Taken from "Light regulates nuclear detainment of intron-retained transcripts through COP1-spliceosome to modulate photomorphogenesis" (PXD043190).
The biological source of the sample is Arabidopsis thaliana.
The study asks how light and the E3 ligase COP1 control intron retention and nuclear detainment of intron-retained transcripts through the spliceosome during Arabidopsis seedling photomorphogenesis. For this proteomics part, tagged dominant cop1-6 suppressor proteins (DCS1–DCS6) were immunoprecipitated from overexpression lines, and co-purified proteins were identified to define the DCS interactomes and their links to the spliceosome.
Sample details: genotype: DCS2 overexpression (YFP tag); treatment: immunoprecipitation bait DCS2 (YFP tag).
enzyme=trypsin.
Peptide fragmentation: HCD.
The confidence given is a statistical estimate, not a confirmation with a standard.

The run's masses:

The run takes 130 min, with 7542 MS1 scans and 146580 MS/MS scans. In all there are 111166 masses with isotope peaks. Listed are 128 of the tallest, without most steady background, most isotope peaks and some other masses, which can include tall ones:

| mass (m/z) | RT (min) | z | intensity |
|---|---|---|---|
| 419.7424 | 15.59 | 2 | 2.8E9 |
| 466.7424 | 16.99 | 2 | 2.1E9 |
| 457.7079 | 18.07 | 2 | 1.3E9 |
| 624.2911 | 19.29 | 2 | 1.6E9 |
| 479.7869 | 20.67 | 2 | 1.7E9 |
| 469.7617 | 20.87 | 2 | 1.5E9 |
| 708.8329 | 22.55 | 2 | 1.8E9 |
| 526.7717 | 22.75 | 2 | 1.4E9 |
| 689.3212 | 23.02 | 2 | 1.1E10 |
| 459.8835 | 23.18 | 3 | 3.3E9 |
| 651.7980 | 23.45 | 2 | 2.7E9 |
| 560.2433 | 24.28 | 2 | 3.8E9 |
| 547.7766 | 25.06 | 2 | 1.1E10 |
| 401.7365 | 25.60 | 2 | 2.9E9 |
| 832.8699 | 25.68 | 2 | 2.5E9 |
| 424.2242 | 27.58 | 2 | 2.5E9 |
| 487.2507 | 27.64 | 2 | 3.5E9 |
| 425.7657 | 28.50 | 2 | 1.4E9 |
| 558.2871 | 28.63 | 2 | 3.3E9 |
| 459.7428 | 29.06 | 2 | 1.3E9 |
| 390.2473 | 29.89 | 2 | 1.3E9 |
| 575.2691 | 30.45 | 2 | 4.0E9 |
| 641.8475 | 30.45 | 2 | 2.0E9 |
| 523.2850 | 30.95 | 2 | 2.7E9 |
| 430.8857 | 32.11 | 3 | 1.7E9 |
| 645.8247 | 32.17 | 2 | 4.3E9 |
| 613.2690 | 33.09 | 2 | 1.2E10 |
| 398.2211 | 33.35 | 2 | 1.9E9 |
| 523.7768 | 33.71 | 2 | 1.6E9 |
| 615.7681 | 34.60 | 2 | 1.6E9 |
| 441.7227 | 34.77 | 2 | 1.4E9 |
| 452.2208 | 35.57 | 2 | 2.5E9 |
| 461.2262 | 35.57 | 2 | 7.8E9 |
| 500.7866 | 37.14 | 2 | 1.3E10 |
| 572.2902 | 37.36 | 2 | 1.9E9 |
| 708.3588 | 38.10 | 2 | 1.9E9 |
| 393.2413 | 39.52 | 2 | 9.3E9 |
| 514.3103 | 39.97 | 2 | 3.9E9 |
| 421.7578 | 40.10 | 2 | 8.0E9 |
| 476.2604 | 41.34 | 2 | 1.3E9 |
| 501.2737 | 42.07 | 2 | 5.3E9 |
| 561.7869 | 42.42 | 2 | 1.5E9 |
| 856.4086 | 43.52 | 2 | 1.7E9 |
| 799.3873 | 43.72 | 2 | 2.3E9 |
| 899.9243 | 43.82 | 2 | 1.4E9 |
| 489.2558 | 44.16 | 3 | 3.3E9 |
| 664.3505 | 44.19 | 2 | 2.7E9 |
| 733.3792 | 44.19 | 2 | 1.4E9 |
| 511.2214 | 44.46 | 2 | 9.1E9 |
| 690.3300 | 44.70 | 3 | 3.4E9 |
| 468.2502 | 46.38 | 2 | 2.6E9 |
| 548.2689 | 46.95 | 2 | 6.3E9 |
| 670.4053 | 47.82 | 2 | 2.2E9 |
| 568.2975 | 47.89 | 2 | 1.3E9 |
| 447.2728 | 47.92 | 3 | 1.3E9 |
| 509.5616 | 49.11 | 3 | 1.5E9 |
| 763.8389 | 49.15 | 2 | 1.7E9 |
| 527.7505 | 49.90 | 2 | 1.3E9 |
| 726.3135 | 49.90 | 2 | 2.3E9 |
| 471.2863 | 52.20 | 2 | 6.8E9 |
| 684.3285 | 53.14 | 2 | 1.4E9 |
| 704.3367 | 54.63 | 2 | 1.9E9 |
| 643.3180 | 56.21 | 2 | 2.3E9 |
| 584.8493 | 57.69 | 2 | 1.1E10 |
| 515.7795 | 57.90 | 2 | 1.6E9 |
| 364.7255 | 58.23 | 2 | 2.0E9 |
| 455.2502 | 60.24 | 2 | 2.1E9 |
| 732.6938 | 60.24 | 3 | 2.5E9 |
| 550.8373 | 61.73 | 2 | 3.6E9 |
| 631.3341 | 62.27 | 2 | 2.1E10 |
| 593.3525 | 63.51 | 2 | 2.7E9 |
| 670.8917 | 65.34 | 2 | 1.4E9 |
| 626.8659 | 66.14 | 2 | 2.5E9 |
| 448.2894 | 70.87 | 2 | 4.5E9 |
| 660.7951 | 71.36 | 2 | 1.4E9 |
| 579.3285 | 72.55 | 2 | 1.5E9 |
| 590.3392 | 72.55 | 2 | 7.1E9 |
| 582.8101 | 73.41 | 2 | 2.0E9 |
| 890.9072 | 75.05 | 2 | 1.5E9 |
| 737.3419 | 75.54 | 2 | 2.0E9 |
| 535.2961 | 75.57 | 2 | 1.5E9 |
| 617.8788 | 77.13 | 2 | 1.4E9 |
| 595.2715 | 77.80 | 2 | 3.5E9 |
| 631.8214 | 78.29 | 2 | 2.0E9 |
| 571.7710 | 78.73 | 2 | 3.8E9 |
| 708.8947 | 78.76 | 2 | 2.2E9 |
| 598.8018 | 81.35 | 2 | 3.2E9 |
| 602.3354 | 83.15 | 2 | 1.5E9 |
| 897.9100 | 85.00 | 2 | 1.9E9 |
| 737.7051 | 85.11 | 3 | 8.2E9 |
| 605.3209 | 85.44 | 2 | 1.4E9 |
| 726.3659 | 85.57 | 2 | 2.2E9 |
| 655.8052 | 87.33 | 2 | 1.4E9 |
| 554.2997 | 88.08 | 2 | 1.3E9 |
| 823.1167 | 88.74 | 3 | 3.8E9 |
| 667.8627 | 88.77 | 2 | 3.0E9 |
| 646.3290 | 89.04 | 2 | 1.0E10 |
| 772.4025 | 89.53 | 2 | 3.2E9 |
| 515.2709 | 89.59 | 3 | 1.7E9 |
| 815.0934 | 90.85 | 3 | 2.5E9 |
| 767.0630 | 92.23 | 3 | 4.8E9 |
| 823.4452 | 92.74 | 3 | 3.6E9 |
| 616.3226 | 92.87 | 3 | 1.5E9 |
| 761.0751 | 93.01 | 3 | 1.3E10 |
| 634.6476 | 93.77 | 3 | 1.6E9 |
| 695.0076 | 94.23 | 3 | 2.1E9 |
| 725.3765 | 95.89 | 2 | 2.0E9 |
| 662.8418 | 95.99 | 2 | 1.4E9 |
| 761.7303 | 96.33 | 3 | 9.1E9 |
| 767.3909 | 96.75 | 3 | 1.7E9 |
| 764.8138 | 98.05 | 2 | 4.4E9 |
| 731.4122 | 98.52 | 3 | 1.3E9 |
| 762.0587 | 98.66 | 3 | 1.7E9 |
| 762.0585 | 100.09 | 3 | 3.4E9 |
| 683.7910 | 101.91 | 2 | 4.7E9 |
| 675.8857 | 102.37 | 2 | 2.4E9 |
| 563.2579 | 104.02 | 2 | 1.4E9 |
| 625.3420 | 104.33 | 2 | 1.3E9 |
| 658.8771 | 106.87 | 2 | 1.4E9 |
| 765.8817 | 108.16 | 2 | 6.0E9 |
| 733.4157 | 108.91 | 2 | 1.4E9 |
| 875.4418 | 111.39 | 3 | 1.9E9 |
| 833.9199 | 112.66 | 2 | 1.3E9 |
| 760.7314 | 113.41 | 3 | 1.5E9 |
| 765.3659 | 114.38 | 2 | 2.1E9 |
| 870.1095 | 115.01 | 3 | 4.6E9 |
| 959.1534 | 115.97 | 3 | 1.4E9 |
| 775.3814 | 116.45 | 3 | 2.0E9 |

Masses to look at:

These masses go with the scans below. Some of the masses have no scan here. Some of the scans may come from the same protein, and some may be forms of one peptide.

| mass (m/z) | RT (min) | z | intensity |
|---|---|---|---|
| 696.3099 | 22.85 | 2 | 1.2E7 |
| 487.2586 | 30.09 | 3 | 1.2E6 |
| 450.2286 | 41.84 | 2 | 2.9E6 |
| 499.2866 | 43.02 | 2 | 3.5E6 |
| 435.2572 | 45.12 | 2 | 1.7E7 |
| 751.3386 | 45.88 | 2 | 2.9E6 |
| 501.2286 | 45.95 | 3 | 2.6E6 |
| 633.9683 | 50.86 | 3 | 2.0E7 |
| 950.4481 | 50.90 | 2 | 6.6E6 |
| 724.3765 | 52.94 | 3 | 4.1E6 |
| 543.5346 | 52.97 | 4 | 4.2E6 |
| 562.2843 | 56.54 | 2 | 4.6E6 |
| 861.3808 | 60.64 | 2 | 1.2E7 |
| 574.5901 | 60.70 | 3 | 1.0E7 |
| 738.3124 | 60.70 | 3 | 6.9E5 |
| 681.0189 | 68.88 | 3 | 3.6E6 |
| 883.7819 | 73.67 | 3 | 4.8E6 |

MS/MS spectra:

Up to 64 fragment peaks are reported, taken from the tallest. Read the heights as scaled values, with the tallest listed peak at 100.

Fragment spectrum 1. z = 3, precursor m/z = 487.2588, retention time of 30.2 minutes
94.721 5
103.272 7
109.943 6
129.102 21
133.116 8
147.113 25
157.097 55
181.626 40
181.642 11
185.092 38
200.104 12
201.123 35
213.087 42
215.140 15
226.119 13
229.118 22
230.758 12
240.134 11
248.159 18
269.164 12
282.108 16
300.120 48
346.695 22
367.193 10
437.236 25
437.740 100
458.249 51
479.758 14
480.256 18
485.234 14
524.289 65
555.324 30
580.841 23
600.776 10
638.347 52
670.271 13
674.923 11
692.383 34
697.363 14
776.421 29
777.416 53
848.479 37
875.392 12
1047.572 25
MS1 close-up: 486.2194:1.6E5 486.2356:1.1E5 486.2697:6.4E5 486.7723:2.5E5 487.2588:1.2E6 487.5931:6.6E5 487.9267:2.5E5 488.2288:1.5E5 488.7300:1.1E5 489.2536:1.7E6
Assignment: SPDIAQGVHGHLTK
Conf.: near certain, 99%
Source protein: S-adenosylmethionine synthase 3 (METK3, Q9SJL8) (or a close relative)
Ions assigned: 147.113 = y1, 248.159 = y2, 555.324 = y5, 692.383 = y6, 346.695 = y6(2+), 848.479 = y8, 1047.572 = y10, 524.289 = y10(2+), 638.347 = y12(2+), 458.249 = y13(3+), 185.092 = b2, 300.120 = b3, 129.102 = y1-18, 269.164 = y5-18(2+), 479.758 = y9-18(2+), 480.256 = y9-17(2+), 282.108 = b3-18, 157.097 = a2, 200.104 = AQ internal, 201.123 = DI-28 internal, 213.087 = PD internal, 215.140 = LT internal, 229.118 = DI internal

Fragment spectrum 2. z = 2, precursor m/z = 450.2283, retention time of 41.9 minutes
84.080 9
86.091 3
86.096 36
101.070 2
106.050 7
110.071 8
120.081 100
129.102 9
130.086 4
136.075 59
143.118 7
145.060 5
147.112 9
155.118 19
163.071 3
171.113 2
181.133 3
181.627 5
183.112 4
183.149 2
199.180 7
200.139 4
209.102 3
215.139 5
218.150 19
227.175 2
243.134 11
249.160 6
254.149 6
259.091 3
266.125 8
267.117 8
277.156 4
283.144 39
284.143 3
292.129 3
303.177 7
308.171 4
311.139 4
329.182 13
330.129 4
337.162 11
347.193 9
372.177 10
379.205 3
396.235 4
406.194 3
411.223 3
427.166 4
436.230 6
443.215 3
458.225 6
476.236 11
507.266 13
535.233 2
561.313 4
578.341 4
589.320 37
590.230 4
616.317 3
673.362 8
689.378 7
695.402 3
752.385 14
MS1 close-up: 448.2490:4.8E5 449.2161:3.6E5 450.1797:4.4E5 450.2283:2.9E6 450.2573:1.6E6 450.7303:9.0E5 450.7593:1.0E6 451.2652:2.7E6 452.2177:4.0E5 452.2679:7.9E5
Assignment: FYLEEAK
Conf.: near certain, 99%
Source protein: Putative serine protease-like protein (Q8RWB6)
Ions assigned: 147.112 = y1, 218.150 = y2, 347.193 = y3, 476.236 = y4, 589.320 = y5, 752.385 = y6, 311.139 = b2, 129.102 = y1-18, 130.086 = y1-17, 200.139 = y2-18, 329.182 = y3-18, 458.225 = y4-18, 283.144 = a2, 215.139 = LE-28 internal, 243.134 = LE internal, 249.160 = YL-28 internal, 259.091 = EE internal, 277.156 = YL internal, 330.129 = EEA internal, 372.177 = LEE internal, 443.215 = LEEA internal, 84.080 = K-17 immonium, 86.096 = L/I immonium, 120.081 = F immonium, 136.075 = Y immonium

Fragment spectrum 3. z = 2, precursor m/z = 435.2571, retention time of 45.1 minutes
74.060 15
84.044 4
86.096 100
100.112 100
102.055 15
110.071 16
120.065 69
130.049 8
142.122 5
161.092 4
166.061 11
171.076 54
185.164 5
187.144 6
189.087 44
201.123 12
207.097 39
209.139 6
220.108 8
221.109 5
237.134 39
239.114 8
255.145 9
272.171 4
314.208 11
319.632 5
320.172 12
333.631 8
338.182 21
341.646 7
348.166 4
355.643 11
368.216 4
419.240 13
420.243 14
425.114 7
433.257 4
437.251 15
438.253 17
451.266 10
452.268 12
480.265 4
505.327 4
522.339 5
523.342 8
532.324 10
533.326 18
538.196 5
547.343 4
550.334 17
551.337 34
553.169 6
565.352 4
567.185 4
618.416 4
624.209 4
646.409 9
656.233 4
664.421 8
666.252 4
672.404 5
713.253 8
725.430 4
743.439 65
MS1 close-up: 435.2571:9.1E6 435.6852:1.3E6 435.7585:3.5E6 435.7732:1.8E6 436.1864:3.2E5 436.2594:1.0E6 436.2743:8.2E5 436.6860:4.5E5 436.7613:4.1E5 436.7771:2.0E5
Assignment: VHTVLIST
Conf.: near certain, 99%
Source protein: S-adenosylmethionine synthase 3 (METK3, Q9SJL8) (or a close relative)
Ions assigned: 120.065 = y1, 207.097 = y2, 237.134 = b2, 338.182 = b3, 437.251 = b4, 550.334 = b5, 102.055 = y1-18, 189.087 = y2-18, 320.172 = b3-18, 419.240 = b4-18, 209.139 = a2, 522.339 = a5, 201.123 = TV internal, 239.114 = HT internal, 314.208 = TVL internal, 451.266 = HTVL internal, 74.060 = T immonium, 86.096 = L/I immonium, 110.071 = H immonium

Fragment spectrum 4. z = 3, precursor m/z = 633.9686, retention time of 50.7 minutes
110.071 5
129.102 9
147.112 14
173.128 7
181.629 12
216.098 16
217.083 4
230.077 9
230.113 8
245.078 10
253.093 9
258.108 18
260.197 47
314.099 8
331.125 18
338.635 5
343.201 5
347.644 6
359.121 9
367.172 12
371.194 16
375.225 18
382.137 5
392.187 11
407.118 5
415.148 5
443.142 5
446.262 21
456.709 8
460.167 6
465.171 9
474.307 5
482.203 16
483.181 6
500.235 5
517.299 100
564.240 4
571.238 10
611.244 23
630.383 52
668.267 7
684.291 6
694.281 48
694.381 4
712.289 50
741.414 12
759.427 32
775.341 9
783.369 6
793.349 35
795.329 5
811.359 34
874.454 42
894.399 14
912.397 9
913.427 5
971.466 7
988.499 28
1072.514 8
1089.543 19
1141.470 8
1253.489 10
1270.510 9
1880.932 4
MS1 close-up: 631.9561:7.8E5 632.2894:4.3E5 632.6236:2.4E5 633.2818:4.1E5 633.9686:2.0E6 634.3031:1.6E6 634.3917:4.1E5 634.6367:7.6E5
Assignment: TQHDETVTNDEIAADLK
Conf.: near certain, 99%
Source protein: S-adenosylmethionine synthase 3 (METK3, Q9SJL8) (or a close relative)
Ions assigned: 147.112 = y1, 260.197 = y2, 375.225 = y3, 446.262 = y4, 517.299 = y5, 630.383 = y6, 759.427 = y7, 874.454 = y8, 988.499 = y9, 1089.543 = y10, 230.113 = b2, 367.172 = b3, 482.203 = b4, 611.244 = b5, 712.289 = b6, 811.359 = b7, 912.397 = b8, 456.709 = b8(2+), 1141.470 = b10, 571.238 = b10(2+), 1270.510 = b11, 129.102 = y1-18, 741.414 = y7-18, 971.466 = y9-17, 1072.514 = y10-17, 465.171 = b4-17, 694.281 = b6-18, 347.644 = b6-18(2+), 793.349 = b7-18, 894.399 = b8-18, 1253.489 = b11-17, 684.291 = a6, 783.369 = a7, 216.098 = TN internal, 217.083 = DE-28 internal, 230.077 = ND internal, 245.078 = DE internal, 253.093 = HD internal, 258.108 = AAD internal, 331.125 = TND internal, 359.121 = NDE internal, 371.194 = IAAD internal, 382.137 = HDE internal, 460.167 = TNDE internal, 483.181 = HDET internal, 110.071 = H immonium

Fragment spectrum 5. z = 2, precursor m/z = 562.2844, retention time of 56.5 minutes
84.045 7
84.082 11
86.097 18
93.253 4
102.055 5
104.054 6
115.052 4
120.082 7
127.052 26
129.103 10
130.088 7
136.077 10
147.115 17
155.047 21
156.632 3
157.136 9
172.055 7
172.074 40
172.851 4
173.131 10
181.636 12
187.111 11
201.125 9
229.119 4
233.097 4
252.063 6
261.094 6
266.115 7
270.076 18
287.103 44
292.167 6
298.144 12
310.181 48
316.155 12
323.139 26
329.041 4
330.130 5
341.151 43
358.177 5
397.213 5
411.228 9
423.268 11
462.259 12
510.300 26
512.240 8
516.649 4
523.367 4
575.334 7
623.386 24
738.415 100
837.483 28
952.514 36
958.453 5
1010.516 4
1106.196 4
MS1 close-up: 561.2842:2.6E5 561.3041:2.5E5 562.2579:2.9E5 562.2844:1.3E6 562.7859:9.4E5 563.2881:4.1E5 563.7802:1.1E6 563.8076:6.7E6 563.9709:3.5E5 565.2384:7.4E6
Assignment: GNDVDLSIYK
Conf.: near certain, 99%
Source protein: Probable phospholipid hydroperoxide glutathione peroxidase 6, mitochondrial (GPX6, O48646)
Ions assigned: 147.115 = y1, 310.181 = y2, 423.268 = y3, 510.300 = y4, 623.386 = y5, 738.415 = y6, 837.483 = y7, 952.514 = y8, 172.074 = b2, 287.103 = b3, 129.103 = y1-18, 130.088 = y1-17, 155.047 = b2-17, 270.076 = b3-17, 173.131 = LS-28 internal, 201.125 = LS internal, 298.144 = DLS-18 internal, 316.155 = DLS internal, 84.082 = K-17 immonium, 86.097 = L/I immonium, 136.077 = Y immonium

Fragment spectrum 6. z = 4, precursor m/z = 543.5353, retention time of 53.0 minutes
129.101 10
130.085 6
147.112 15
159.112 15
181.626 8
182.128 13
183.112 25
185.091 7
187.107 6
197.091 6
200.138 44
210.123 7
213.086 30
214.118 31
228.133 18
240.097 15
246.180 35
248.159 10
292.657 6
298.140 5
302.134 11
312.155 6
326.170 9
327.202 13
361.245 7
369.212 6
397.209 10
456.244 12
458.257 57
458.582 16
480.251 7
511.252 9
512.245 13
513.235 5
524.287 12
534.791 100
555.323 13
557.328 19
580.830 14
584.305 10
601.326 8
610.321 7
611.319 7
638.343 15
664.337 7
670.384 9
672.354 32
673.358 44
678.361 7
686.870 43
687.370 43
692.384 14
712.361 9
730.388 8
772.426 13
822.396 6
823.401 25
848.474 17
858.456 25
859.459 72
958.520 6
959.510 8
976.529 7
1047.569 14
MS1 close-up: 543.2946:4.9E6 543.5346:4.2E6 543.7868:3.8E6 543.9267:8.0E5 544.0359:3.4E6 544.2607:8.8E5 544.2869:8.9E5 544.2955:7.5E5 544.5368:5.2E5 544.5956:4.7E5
Against scan 1, this peptide measures about 711.36 Da heavier. Shared peaks include that scan's y1, y2, y5, y6, y8, y10, y10(2+) and y12(2+).
Assignment: VNIEQQSPDIAQGVHGHLTK
Conf.: near certain, 99%
Source protein: S-adenosylmethionine synthase 3 (METK3, Q9SJL8) (or a close relative)
Ions assigned: 147.112 = y1, 248.159 = y2, 361.245 = y3, 555.323 = y5, 692.384 = y6, 848.474 = y8, 976.529 = y9, 1047.569 = y10, 524.287 = y10(2+), 580.830 = y11(2+), 638.343 = y12(2+), 686.870 = y13(2+), 730.388 = y14(2+), 214.118 = b2, 327.202 = b3, 456.244 = b4, 584.305 = b5, 712.361 = b6, 129.101 = y1-18, 130.085 = y1-17, 958.520 = y9-18, 959.510 = y9-17, 480.251 = y9-17(2+), 678.361 = y13-17(2+), 197.091 = b2-17, 326.170 = PDI internal, 397.209 = PDIA internal, 687.370 = y13(2+) isotope

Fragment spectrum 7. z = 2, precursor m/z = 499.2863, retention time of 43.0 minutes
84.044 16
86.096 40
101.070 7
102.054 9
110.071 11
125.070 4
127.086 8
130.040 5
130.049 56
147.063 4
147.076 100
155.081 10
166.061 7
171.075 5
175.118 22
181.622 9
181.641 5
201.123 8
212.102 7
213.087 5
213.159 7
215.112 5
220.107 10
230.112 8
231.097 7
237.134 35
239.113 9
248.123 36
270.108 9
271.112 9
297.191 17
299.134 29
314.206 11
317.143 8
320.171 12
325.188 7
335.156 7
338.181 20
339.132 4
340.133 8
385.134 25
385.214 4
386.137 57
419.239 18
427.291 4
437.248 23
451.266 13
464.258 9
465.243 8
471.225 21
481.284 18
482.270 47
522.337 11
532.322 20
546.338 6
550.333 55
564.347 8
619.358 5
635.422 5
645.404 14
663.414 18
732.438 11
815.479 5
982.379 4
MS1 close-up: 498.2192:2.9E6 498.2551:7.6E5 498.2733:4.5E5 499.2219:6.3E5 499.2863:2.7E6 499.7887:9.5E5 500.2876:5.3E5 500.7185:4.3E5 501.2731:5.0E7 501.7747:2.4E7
Against scan 3, this peptide measures about 128.06 Da heavier. Shared peaks include that scan's b2, b3, b4 and b5. Moved by the same mass: scan 3's y1 to 248.123 (y2 here), y2 to 335.156 (y3 here).
Assignment: VHTVLISTQ
Conf.: near certain, 99%
Source protein: S-adenosylmethionine synthase 3 (METK3, Q9SJL8) (or a close relative)
Ions assigned: 147.076 = y1, 248.123 = y2, 335.156 = y3, 237.134 = b2, 338.181 = b3, 437.248 = b4, 550.333 = b5, 663.414 = b6, 130.049 = y1-17, 230.112 = y2-18, 231.097 = y2-17, 317.143 = y3-18, 320.171 = b3-18, 419.239 = b4-18, 532.322 = b5-18, 645.404 = b6-18, 732.438 = b7-18, 522.337 = a5, 635.422 = a6, 201.123 = TV internal, 213.159 = VL internal, 239.113 = HT internal, 314.206 = TVL internal, 427.291 = TVLI internal, 451.266 = HTVL internal, 84.044 = Q-17 immonium, 86.096 = L/I immonium, 101.070 = Q immonium, 110.071 = H immonium

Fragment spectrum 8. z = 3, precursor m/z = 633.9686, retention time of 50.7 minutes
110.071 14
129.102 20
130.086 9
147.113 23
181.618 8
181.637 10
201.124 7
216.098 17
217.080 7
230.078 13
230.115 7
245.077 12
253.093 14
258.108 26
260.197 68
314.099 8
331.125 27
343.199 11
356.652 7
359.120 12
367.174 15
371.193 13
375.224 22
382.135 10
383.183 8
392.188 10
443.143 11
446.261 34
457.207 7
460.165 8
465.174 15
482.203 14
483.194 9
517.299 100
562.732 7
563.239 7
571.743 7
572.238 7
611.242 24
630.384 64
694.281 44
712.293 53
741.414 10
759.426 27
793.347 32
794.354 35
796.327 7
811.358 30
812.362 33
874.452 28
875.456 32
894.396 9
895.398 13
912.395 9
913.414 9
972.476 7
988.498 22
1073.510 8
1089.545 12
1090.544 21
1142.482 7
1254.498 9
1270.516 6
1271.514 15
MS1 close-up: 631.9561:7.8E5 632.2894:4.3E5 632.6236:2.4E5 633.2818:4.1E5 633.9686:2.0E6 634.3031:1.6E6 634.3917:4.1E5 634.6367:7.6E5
The same precursor as scan 4 and at about the same time. The peaks in common include that scan's y3, y4, y5, y6, y7, y8, y9 and y10.
Assignment: TQHDETVTNDEIAADLK
Conf.: near certain, 99%
Source protein: S-adenosylmethionine synthase 3 (METK3, Q9SJL8) (or a close relative)
Ions assigned: 147.113 = y1, 260.197 = y2, 375.224 = y3, 446.261 = y4, 517.299 = y5, 630.384 = y6, 759.426 = y7, 874.452 = y8, 988.498 = y9, 1089.545 = y10, 230.115 = b2, 367.174 = b3, 482.203 = b4, 611.242 = b5, 712.293 = b6, 356.652 = b6(2+), 811.358 = b7, 912.395 = b8, 1270.516 = b11, 129.102 = y1-18, 130.086 = y1-17, 741.414 = y7-18, 465.174 = b4-17, 694.281 = b6-18, 793.347 = b7-18, 894.396 = b8-18, 562.732 = b10-17(2+), 201.124 = TV internal, 216.098 = TN internal, 217.080 = DE-28 internal, 230.078 = ND internal, 245.077 = DE internal, 253.093 = HD internal, 258.108 = AAD internal, 331.125 = TND internal, 359.120 = NDE internal, 371.193 = IAAD internal, 382.135 = HDE internal, 460.165 = TNDE internal, 110.071 = H immonium, 563.239 = b10-17(2+) isotope

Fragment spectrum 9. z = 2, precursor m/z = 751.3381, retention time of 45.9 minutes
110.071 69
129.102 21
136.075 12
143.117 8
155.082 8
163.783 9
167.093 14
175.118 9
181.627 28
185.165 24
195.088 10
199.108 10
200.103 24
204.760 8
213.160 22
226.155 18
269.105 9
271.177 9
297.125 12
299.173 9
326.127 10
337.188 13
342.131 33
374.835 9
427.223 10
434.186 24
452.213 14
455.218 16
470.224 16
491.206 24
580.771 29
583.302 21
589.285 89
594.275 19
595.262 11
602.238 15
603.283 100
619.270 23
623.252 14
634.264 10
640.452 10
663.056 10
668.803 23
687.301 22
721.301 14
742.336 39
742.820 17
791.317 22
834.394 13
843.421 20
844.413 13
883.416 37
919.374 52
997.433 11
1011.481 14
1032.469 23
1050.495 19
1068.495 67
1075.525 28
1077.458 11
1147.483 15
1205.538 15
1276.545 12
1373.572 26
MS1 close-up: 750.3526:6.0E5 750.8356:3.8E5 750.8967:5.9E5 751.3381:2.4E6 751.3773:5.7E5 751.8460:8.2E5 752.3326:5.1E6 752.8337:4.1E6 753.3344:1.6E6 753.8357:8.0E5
Assignment: KPEDIGAGDQGHMF
Conf.: near certain, 99%
Source protein: S-adenosylmethionine synthase 3 (METK3, Q9SJL8)
Ions assigned: 297.125 = y2, 434.186 = y3, 491.206 = y4, 619.270 = y5, 791.317 = y7, 919.374 = y9, 1032.469 = y10, 1147.483 = y11, 1276.545 = y12, 1373.572 = y13, 687.301 = y13(2+), 226.155 = b2, 470.224 = b4, 583.302 = b5, 883.416 = b9, 1011.481 = b10, 1068.495 = b11, 1205.538 = b12, 603.283 = b12(2+), 668.803 = b13(2+), 602.238 = y5-17, 337.188 = b3-18, 452.213 = b4-18, 1050.495 = b11-18, 594.275 = b12-18(2+), 742.336 = p-18(2+), 742.820 = p-17(2+), 167.093 = GH-28 internal, 195.088 = GH internal, 269.105 = HM internal, 299.173 = IGAG internal, 326.127 = GHM internal, 342.131 = PED internal, 110.071 = H immonium

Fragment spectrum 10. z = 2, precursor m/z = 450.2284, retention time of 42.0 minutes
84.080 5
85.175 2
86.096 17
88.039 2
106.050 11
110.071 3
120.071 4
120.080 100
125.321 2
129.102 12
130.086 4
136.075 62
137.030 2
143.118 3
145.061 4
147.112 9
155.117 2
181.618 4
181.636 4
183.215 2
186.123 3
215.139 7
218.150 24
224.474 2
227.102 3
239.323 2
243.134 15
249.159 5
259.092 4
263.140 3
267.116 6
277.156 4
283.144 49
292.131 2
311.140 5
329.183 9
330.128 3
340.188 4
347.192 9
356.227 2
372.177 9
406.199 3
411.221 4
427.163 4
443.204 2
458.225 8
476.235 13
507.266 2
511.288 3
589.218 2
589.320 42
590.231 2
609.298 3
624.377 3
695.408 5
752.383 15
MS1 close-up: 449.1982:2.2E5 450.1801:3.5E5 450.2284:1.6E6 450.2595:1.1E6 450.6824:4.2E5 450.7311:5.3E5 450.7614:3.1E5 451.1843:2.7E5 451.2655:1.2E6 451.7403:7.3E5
The same precursor as scan 2 and at about the same time. Recurring here: that scan's b2, y1, y2, y3, y4, y5 and y6.
Assignment: FYLEEAK
Conf.: near certain, 99%
Source protein: Putative serine protease-like protein (Q8RWB6)
Ions assigned: 147.112 = y1, 218.150 = y2, 347.192 = y3, 476.235 = y4, 589.320 = y5, 752.383 = y6, 311.140 = b2, 129.102 = y1-18, 130.086 = y1-17, 329.183 = y3-18, 458.225 = y4-18, 283.144 = a2, 215.139 = LE-28 internal, 243.134 = LE internal, 249.159 = YL-28 internal, 259.092 = EE internal, 277.156 = YL internal, 330.128 = EEA internal, 372.177 = LEE internal, 406.199 = YLE internal, 84.080 = K-17 immonium, 86.096 = L/I immonium, 120.080 = F immonium, 136.075 = Y immonium

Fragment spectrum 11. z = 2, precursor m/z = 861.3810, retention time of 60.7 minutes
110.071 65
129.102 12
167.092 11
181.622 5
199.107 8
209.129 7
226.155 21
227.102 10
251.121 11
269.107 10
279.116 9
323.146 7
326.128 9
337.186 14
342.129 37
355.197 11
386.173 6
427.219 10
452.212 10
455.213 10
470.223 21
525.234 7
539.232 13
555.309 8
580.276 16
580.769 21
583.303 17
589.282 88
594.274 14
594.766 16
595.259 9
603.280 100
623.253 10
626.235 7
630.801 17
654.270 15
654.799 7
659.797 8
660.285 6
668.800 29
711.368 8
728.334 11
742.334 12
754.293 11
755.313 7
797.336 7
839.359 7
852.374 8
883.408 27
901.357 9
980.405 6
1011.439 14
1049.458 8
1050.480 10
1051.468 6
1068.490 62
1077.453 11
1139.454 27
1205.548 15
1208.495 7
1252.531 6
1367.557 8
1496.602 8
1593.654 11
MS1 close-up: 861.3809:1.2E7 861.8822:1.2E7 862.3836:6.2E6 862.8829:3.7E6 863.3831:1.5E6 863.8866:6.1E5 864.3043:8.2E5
Relative to scan 9, the neutral mass is about 220.09 Da heavier. Shared peaks include scan 9's b2, b4, b5, b9, b11, b12, b12(2+) and b13(2+). Shifted by that mass: that scan's y3 to 654.270 (y5 here), y5 to 839.359 (y7 here), y9 to 1139.454 (y11 here), y10 to 1252.531 (y12 here), y11 to 1367.557 (y13 here).
Assignment: KPEDIGAGDQGHMFGY
Conf.: near certain, 99%
Source protein: S-adenosylmethionine synthase 3 (METK3, Q9SJL8)
Ions assigned: 386.173 = y3, 654.270 = y5, 839.359 = y7, 1139.454 = y11, 1252.531 = y12, 1367.557 = y13, 1496.602 = y14, 1593.654 = y15, 797.336 = y15(2+), 226.155 = b2, 355.197 = b3, 470.223 = b4, 583.303 = b5, 711.368 = b7, 883.408 = b9, 1068.490 = b11, 1205.548 = b12, 603.280 = b12(2+), 668.800 = b13(2+), 742.334 = b14(2+), 209.129 = b2-17, 337.186 = b3-18, 452.212 = b4-18, 1050.480 = b11-18, 1051.468 = b11-17, 594.274 = b12-18(2+), 594.766 = b12-17(2+), 659.797 = b13-18(2+), 660.285 = b13-17(2+), 555.309 = a5, 852.374 = p-18(2+), 199.107 = PE-28 internal, 227.102 = PE internal, 251.121 = MF-28 internal, 269.107 = HM internal, 279.116 = MF internal, 323.146 = QGH internal, 326.128 = GHM internal, 342.129 = PED internal, 455.213 = PEDI internal, 110.071 = H immonium

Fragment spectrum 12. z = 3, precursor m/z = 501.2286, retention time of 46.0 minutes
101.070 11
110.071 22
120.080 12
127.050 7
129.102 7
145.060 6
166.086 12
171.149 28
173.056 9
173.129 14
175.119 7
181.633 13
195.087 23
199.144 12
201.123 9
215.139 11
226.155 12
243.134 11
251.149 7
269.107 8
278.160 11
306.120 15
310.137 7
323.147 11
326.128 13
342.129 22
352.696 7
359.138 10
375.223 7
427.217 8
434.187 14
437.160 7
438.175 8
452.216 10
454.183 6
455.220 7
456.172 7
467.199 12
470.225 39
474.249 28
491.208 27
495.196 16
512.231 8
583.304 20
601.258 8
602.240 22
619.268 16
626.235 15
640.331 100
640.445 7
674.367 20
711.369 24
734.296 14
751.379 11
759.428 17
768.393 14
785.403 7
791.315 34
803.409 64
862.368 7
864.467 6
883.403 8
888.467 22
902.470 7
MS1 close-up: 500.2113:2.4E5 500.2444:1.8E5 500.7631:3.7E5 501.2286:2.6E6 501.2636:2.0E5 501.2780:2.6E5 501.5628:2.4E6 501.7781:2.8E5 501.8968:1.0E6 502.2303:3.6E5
The same neutral mass as scan 9, in a different charge state and at about the same time. The peaks in common include that scan's b2, b4, b5, y3, y4, y5 and y7.
Assignment: KPEDIGAGDQGHMF
Conf.: near certain, 99%
Source protein: S-adenosylmethionine synthase 3 (METK3, Q9SJL8)
Ions assigned: 166.086 = y1, 434.187 = y3, 491.208 = y4, 619.268 = y5, 310.137 = y5(2+), 734.296 = y6, 791.315 = y7, 226.155 = b2, 470.225 = b4, 583.304 = b5, 640.331 = b6, 711.369 = b7, 768.393 = b8, 602.240 = y5-17, 359.138 = y6-17(2+), 452.216 = b4-18, 145.060 = GD-28 internal, 173.056 = GD internal, 195.087 = GH internal, 269.107 = HM internal, 323.147 = QGH internal, 326.128 = GHM internal, 342.129 = PED internal, 438.175 = DQGH internal, 101.070 = Q immonium, 110.071 = H immonium, 120.080 = F immonium

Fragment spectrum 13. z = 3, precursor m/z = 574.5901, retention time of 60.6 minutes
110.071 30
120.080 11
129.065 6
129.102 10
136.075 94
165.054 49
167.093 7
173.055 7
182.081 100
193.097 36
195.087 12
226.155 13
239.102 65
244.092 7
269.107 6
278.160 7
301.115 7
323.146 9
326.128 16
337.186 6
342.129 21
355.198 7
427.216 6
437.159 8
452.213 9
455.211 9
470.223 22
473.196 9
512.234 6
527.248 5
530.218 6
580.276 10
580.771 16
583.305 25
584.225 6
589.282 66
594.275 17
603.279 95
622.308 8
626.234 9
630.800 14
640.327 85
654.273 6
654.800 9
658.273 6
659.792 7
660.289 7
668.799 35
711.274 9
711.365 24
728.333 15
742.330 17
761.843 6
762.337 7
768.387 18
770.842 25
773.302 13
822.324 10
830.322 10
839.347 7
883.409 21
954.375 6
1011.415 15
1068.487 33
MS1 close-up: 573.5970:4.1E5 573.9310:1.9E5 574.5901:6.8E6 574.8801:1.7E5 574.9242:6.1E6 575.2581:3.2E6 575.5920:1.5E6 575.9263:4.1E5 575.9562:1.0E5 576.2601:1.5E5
Same neutral mass as scan 11, in a different charge state and at about the same time. Shared peaks include scan 11's b7, b9, b11, b12(2+), b13(2+), b14(2+), y5 and y7.
Assignment: KPEDIGAGDQGHMFGY
Conf.: near certain, 99%
Source protein: S-adenosylmethionine synthase 3 (METK3, Q9SJL8)
Ions assigned: 182.081 = y1, 239.102 = y2, 654.273 = y5, 839.347 = y7, 954.375 = y8, 226.155 = b2, 355.198 = b3, 470.223 = b4, 583.305 = b5, 640.327 = b6, 711.365 = b7, 768.387 = b8, 883.409 = b9, 1068.487 = b11, 603.279 = b12(2+), 668.799 = b13(2+), 742.330 = b14(2+), 770.842 = b15(2+), 822.324 = y7-17, 337.186 = b3-18, 452.213 = b4-18, 594.275 = b12-18(2+), 659.792 = b13-18(2+), 660.289 = b13-17(2+), 761.843 = b15-18(2+), 762.337 = b15-17(2+), 129.065 = GA internal, 167.093 = GH-28 internal, 173.055 = GD internal, 195.087 = GH internal, 244.092 = DQ internal, 269.107 = HM internal, 301.115 = GDQ internal, 323.146 = QGH internal, 326.128 = GHM internal, 342.129 = PED internal, 455.211 = PEDI internal, 473.196 = GHMF internal, 512.234 = PEDIG internal, 110.071 = H immonium, 120.080 = F immonium, 136.075 = Y immonium

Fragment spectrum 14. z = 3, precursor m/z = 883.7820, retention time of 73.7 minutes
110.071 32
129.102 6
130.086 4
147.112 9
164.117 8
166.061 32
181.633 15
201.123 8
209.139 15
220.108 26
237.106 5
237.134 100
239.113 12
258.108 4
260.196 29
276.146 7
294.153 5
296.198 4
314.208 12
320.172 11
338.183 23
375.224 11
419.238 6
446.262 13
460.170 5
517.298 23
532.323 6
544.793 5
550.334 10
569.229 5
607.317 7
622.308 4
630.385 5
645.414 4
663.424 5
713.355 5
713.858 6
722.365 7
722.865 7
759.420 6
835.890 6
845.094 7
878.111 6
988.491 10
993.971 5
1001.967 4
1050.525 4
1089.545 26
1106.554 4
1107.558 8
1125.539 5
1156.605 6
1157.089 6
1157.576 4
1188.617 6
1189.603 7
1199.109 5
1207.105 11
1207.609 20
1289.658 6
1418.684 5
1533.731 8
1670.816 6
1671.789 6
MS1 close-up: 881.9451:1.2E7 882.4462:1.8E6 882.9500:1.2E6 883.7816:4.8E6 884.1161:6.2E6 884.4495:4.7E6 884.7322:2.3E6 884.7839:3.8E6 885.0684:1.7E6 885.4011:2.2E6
Against scan 4, the neutral mass is about 749.44 Da heavier. Recurring here: scan 4's y2, y3, y4, y5, y6, y7, y9 and y10.
Assignment: VHTVLISTQHDETVTNDEIAADLK
Conf.: near certain, 99%
Source protein: S-adenosylmethionine synthase 3 (METK3, Q9SJL8) (or a close relative)
Ions assigned: 147.112 = y1, 260.196 = y2, 375.224 = y3, 446.262 = y4, 517.298 = y5, 630.385 = y6, 759.420 = y7, 988.491 = y9, 1089.545 = y10, 1188.617 = y11, 1289.658 = y12, 1418.684 = y13, 1533.731 = y14, 1670.816 = y15, 835.890 = y15(2+), 993.971 = y18(2+), 1050.525 = y19(2+), 1156.605 = y21(2+), 1207.105 = y22(2+), 237.134 = b2, 338.183 = b3, 550.334 = b5, 663.424 = b6, 129.102 = y1-18, 130.086 = y1-17, 320.172 = b3-18, 419.238 = b4-18, 532.323 = b5-18, 645.414 = b6-18, 607.317 = b11-18(2+), 722.365 = b13-18(2+), 722.865 = b13-17(2+), 1001.967 = b18-17(2+), 209.139 = a2, 878.111 = p-17(3+), 201.123 = TV internal, 239.113 = HT internal, 258.108 = AAD internal, 296.198 = TVL-18 internal, 314.208 = TVL internal, 460.170 = TNDE internal, 110.071 = H immonium, 1207.609 = y22(2+) isotope

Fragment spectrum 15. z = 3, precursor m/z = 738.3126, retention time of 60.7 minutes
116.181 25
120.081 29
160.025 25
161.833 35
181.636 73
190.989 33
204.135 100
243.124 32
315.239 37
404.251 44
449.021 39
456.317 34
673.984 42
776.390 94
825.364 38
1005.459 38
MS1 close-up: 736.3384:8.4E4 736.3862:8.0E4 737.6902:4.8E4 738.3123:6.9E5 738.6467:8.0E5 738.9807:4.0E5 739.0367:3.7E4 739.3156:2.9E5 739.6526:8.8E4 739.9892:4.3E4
Assignment: QDFSESQQEENDGWETVGK
Conf.: toss-up, 60%
Source protein: Putative serine protease-like protein (Q8RWB6), if the peptide is right
Ions assigned: 204.135 = y2, 404.251 = y4, 776.390 = y7, 1005.459 = y9, 120.081 = F immonium

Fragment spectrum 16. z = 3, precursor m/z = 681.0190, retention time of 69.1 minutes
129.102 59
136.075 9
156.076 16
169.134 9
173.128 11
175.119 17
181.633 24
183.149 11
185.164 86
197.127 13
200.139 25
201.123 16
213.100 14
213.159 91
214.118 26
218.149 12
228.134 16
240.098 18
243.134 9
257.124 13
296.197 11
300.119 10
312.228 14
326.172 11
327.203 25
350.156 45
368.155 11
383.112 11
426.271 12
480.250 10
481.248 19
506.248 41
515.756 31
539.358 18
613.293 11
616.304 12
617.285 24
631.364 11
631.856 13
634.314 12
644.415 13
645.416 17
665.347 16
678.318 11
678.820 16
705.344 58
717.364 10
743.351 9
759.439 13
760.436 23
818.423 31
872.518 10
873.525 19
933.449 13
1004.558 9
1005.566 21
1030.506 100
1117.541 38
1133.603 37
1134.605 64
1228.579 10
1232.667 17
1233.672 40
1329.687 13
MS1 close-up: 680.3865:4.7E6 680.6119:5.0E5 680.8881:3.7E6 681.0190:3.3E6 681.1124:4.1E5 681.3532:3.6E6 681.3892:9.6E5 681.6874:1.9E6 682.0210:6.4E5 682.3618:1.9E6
Assignment: VLVNIEQQSPDIAQGVHGH
Conf.: near certain, 99%
Source protein: S-adenosylmethionine synthase 3 (METK3, Q9SJL8) (or a close relative)
Ions assigned: 156.076 = y1, 213.100 = y2, 350.156 = y3, 506.248 = y5, 634.314 = y6, 705.344 = y7, 818.423 = y8, 933.449 = y9, 1030.506 = y10, 515.756 = y10(2+), 1117.541 = y11, 213.159 = b2, 312.228 = b3, 426.271 = b4, 539.358 = b5, 617.285 = y6-17, 1228.579 = y12-17, 678.318 = y13-18(2+), 678.820 = y13-17(2+), 185.164 = a2, 200.139 = NI-28 internal, 214.118 = VN internal, 228.134 = NI internal, 243.134 = IE internal, 257.124 = QQ internal, 300.119 = SPD internal, 326.172 = PDI internal, 327.203 = LVN internal

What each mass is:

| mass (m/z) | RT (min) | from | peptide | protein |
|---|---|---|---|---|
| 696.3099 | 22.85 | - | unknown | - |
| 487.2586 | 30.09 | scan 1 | SPDIAQGVHGHLTK | METK3 (or a close relative) |
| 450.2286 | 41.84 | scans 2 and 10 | FYLEEAK | Putative serine protease-like protein (Q8RWB6) |
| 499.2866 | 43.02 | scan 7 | VHTVLISTQ | METK3 (or a close relative) |
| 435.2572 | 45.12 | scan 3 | VHTVLIST | METK3 (or a close relative) |
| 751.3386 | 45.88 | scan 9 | KPEDIGAGDQGHMF | METK3 |
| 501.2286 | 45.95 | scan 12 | KPEDIGAGDQGHMF | METK3 |
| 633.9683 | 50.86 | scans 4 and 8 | TQHDETVTNDEIAADLK | METK3 (or a close relative) |
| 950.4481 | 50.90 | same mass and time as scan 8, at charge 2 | TQHDETVTNDEIAADLK | METK3 (or a close relative) |
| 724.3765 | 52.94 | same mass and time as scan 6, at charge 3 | VNIEQQSPDIAQGVHGHLTK | METK3 (or a close relative) |
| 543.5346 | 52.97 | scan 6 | VNIEQQSPDIAQGVHGHLTK | METK3 (or a close relative) |
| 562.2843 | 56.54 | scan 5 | GNDVDLSIYK | GPX6 |
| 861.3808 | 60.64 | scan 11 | KPEDIGAGDQGHMFGY | METK3 |
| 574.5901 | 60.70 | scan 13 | KPEDIGAGDQGHMFGY | METK3 |
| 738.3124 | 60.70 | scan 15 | QDFSESQQEENDGWETVGK (uncertain) | Putative serine protease-like protein (Q8RWB6), if the peptide is right |
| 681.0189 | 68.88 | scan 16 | VLVNIEQQSPDIAQGVHGH | METK3 (or a close relative) |
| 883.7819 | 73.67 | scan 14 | VHTVLISTQHDETVTNDEIAADLK | METK3 (or a close relative) |

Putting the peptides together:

- Scans 1, 3, 4, 6, 7, 8, 9, 11, 12, 13, 14 and 16: 9 peptides of S-adenosylmethionine synthase 3 (METK3, Q9SJL8). These scans cover residues 92-129 and 188-211 of its 390 residues. 7 of the peptides could also come from a close relative.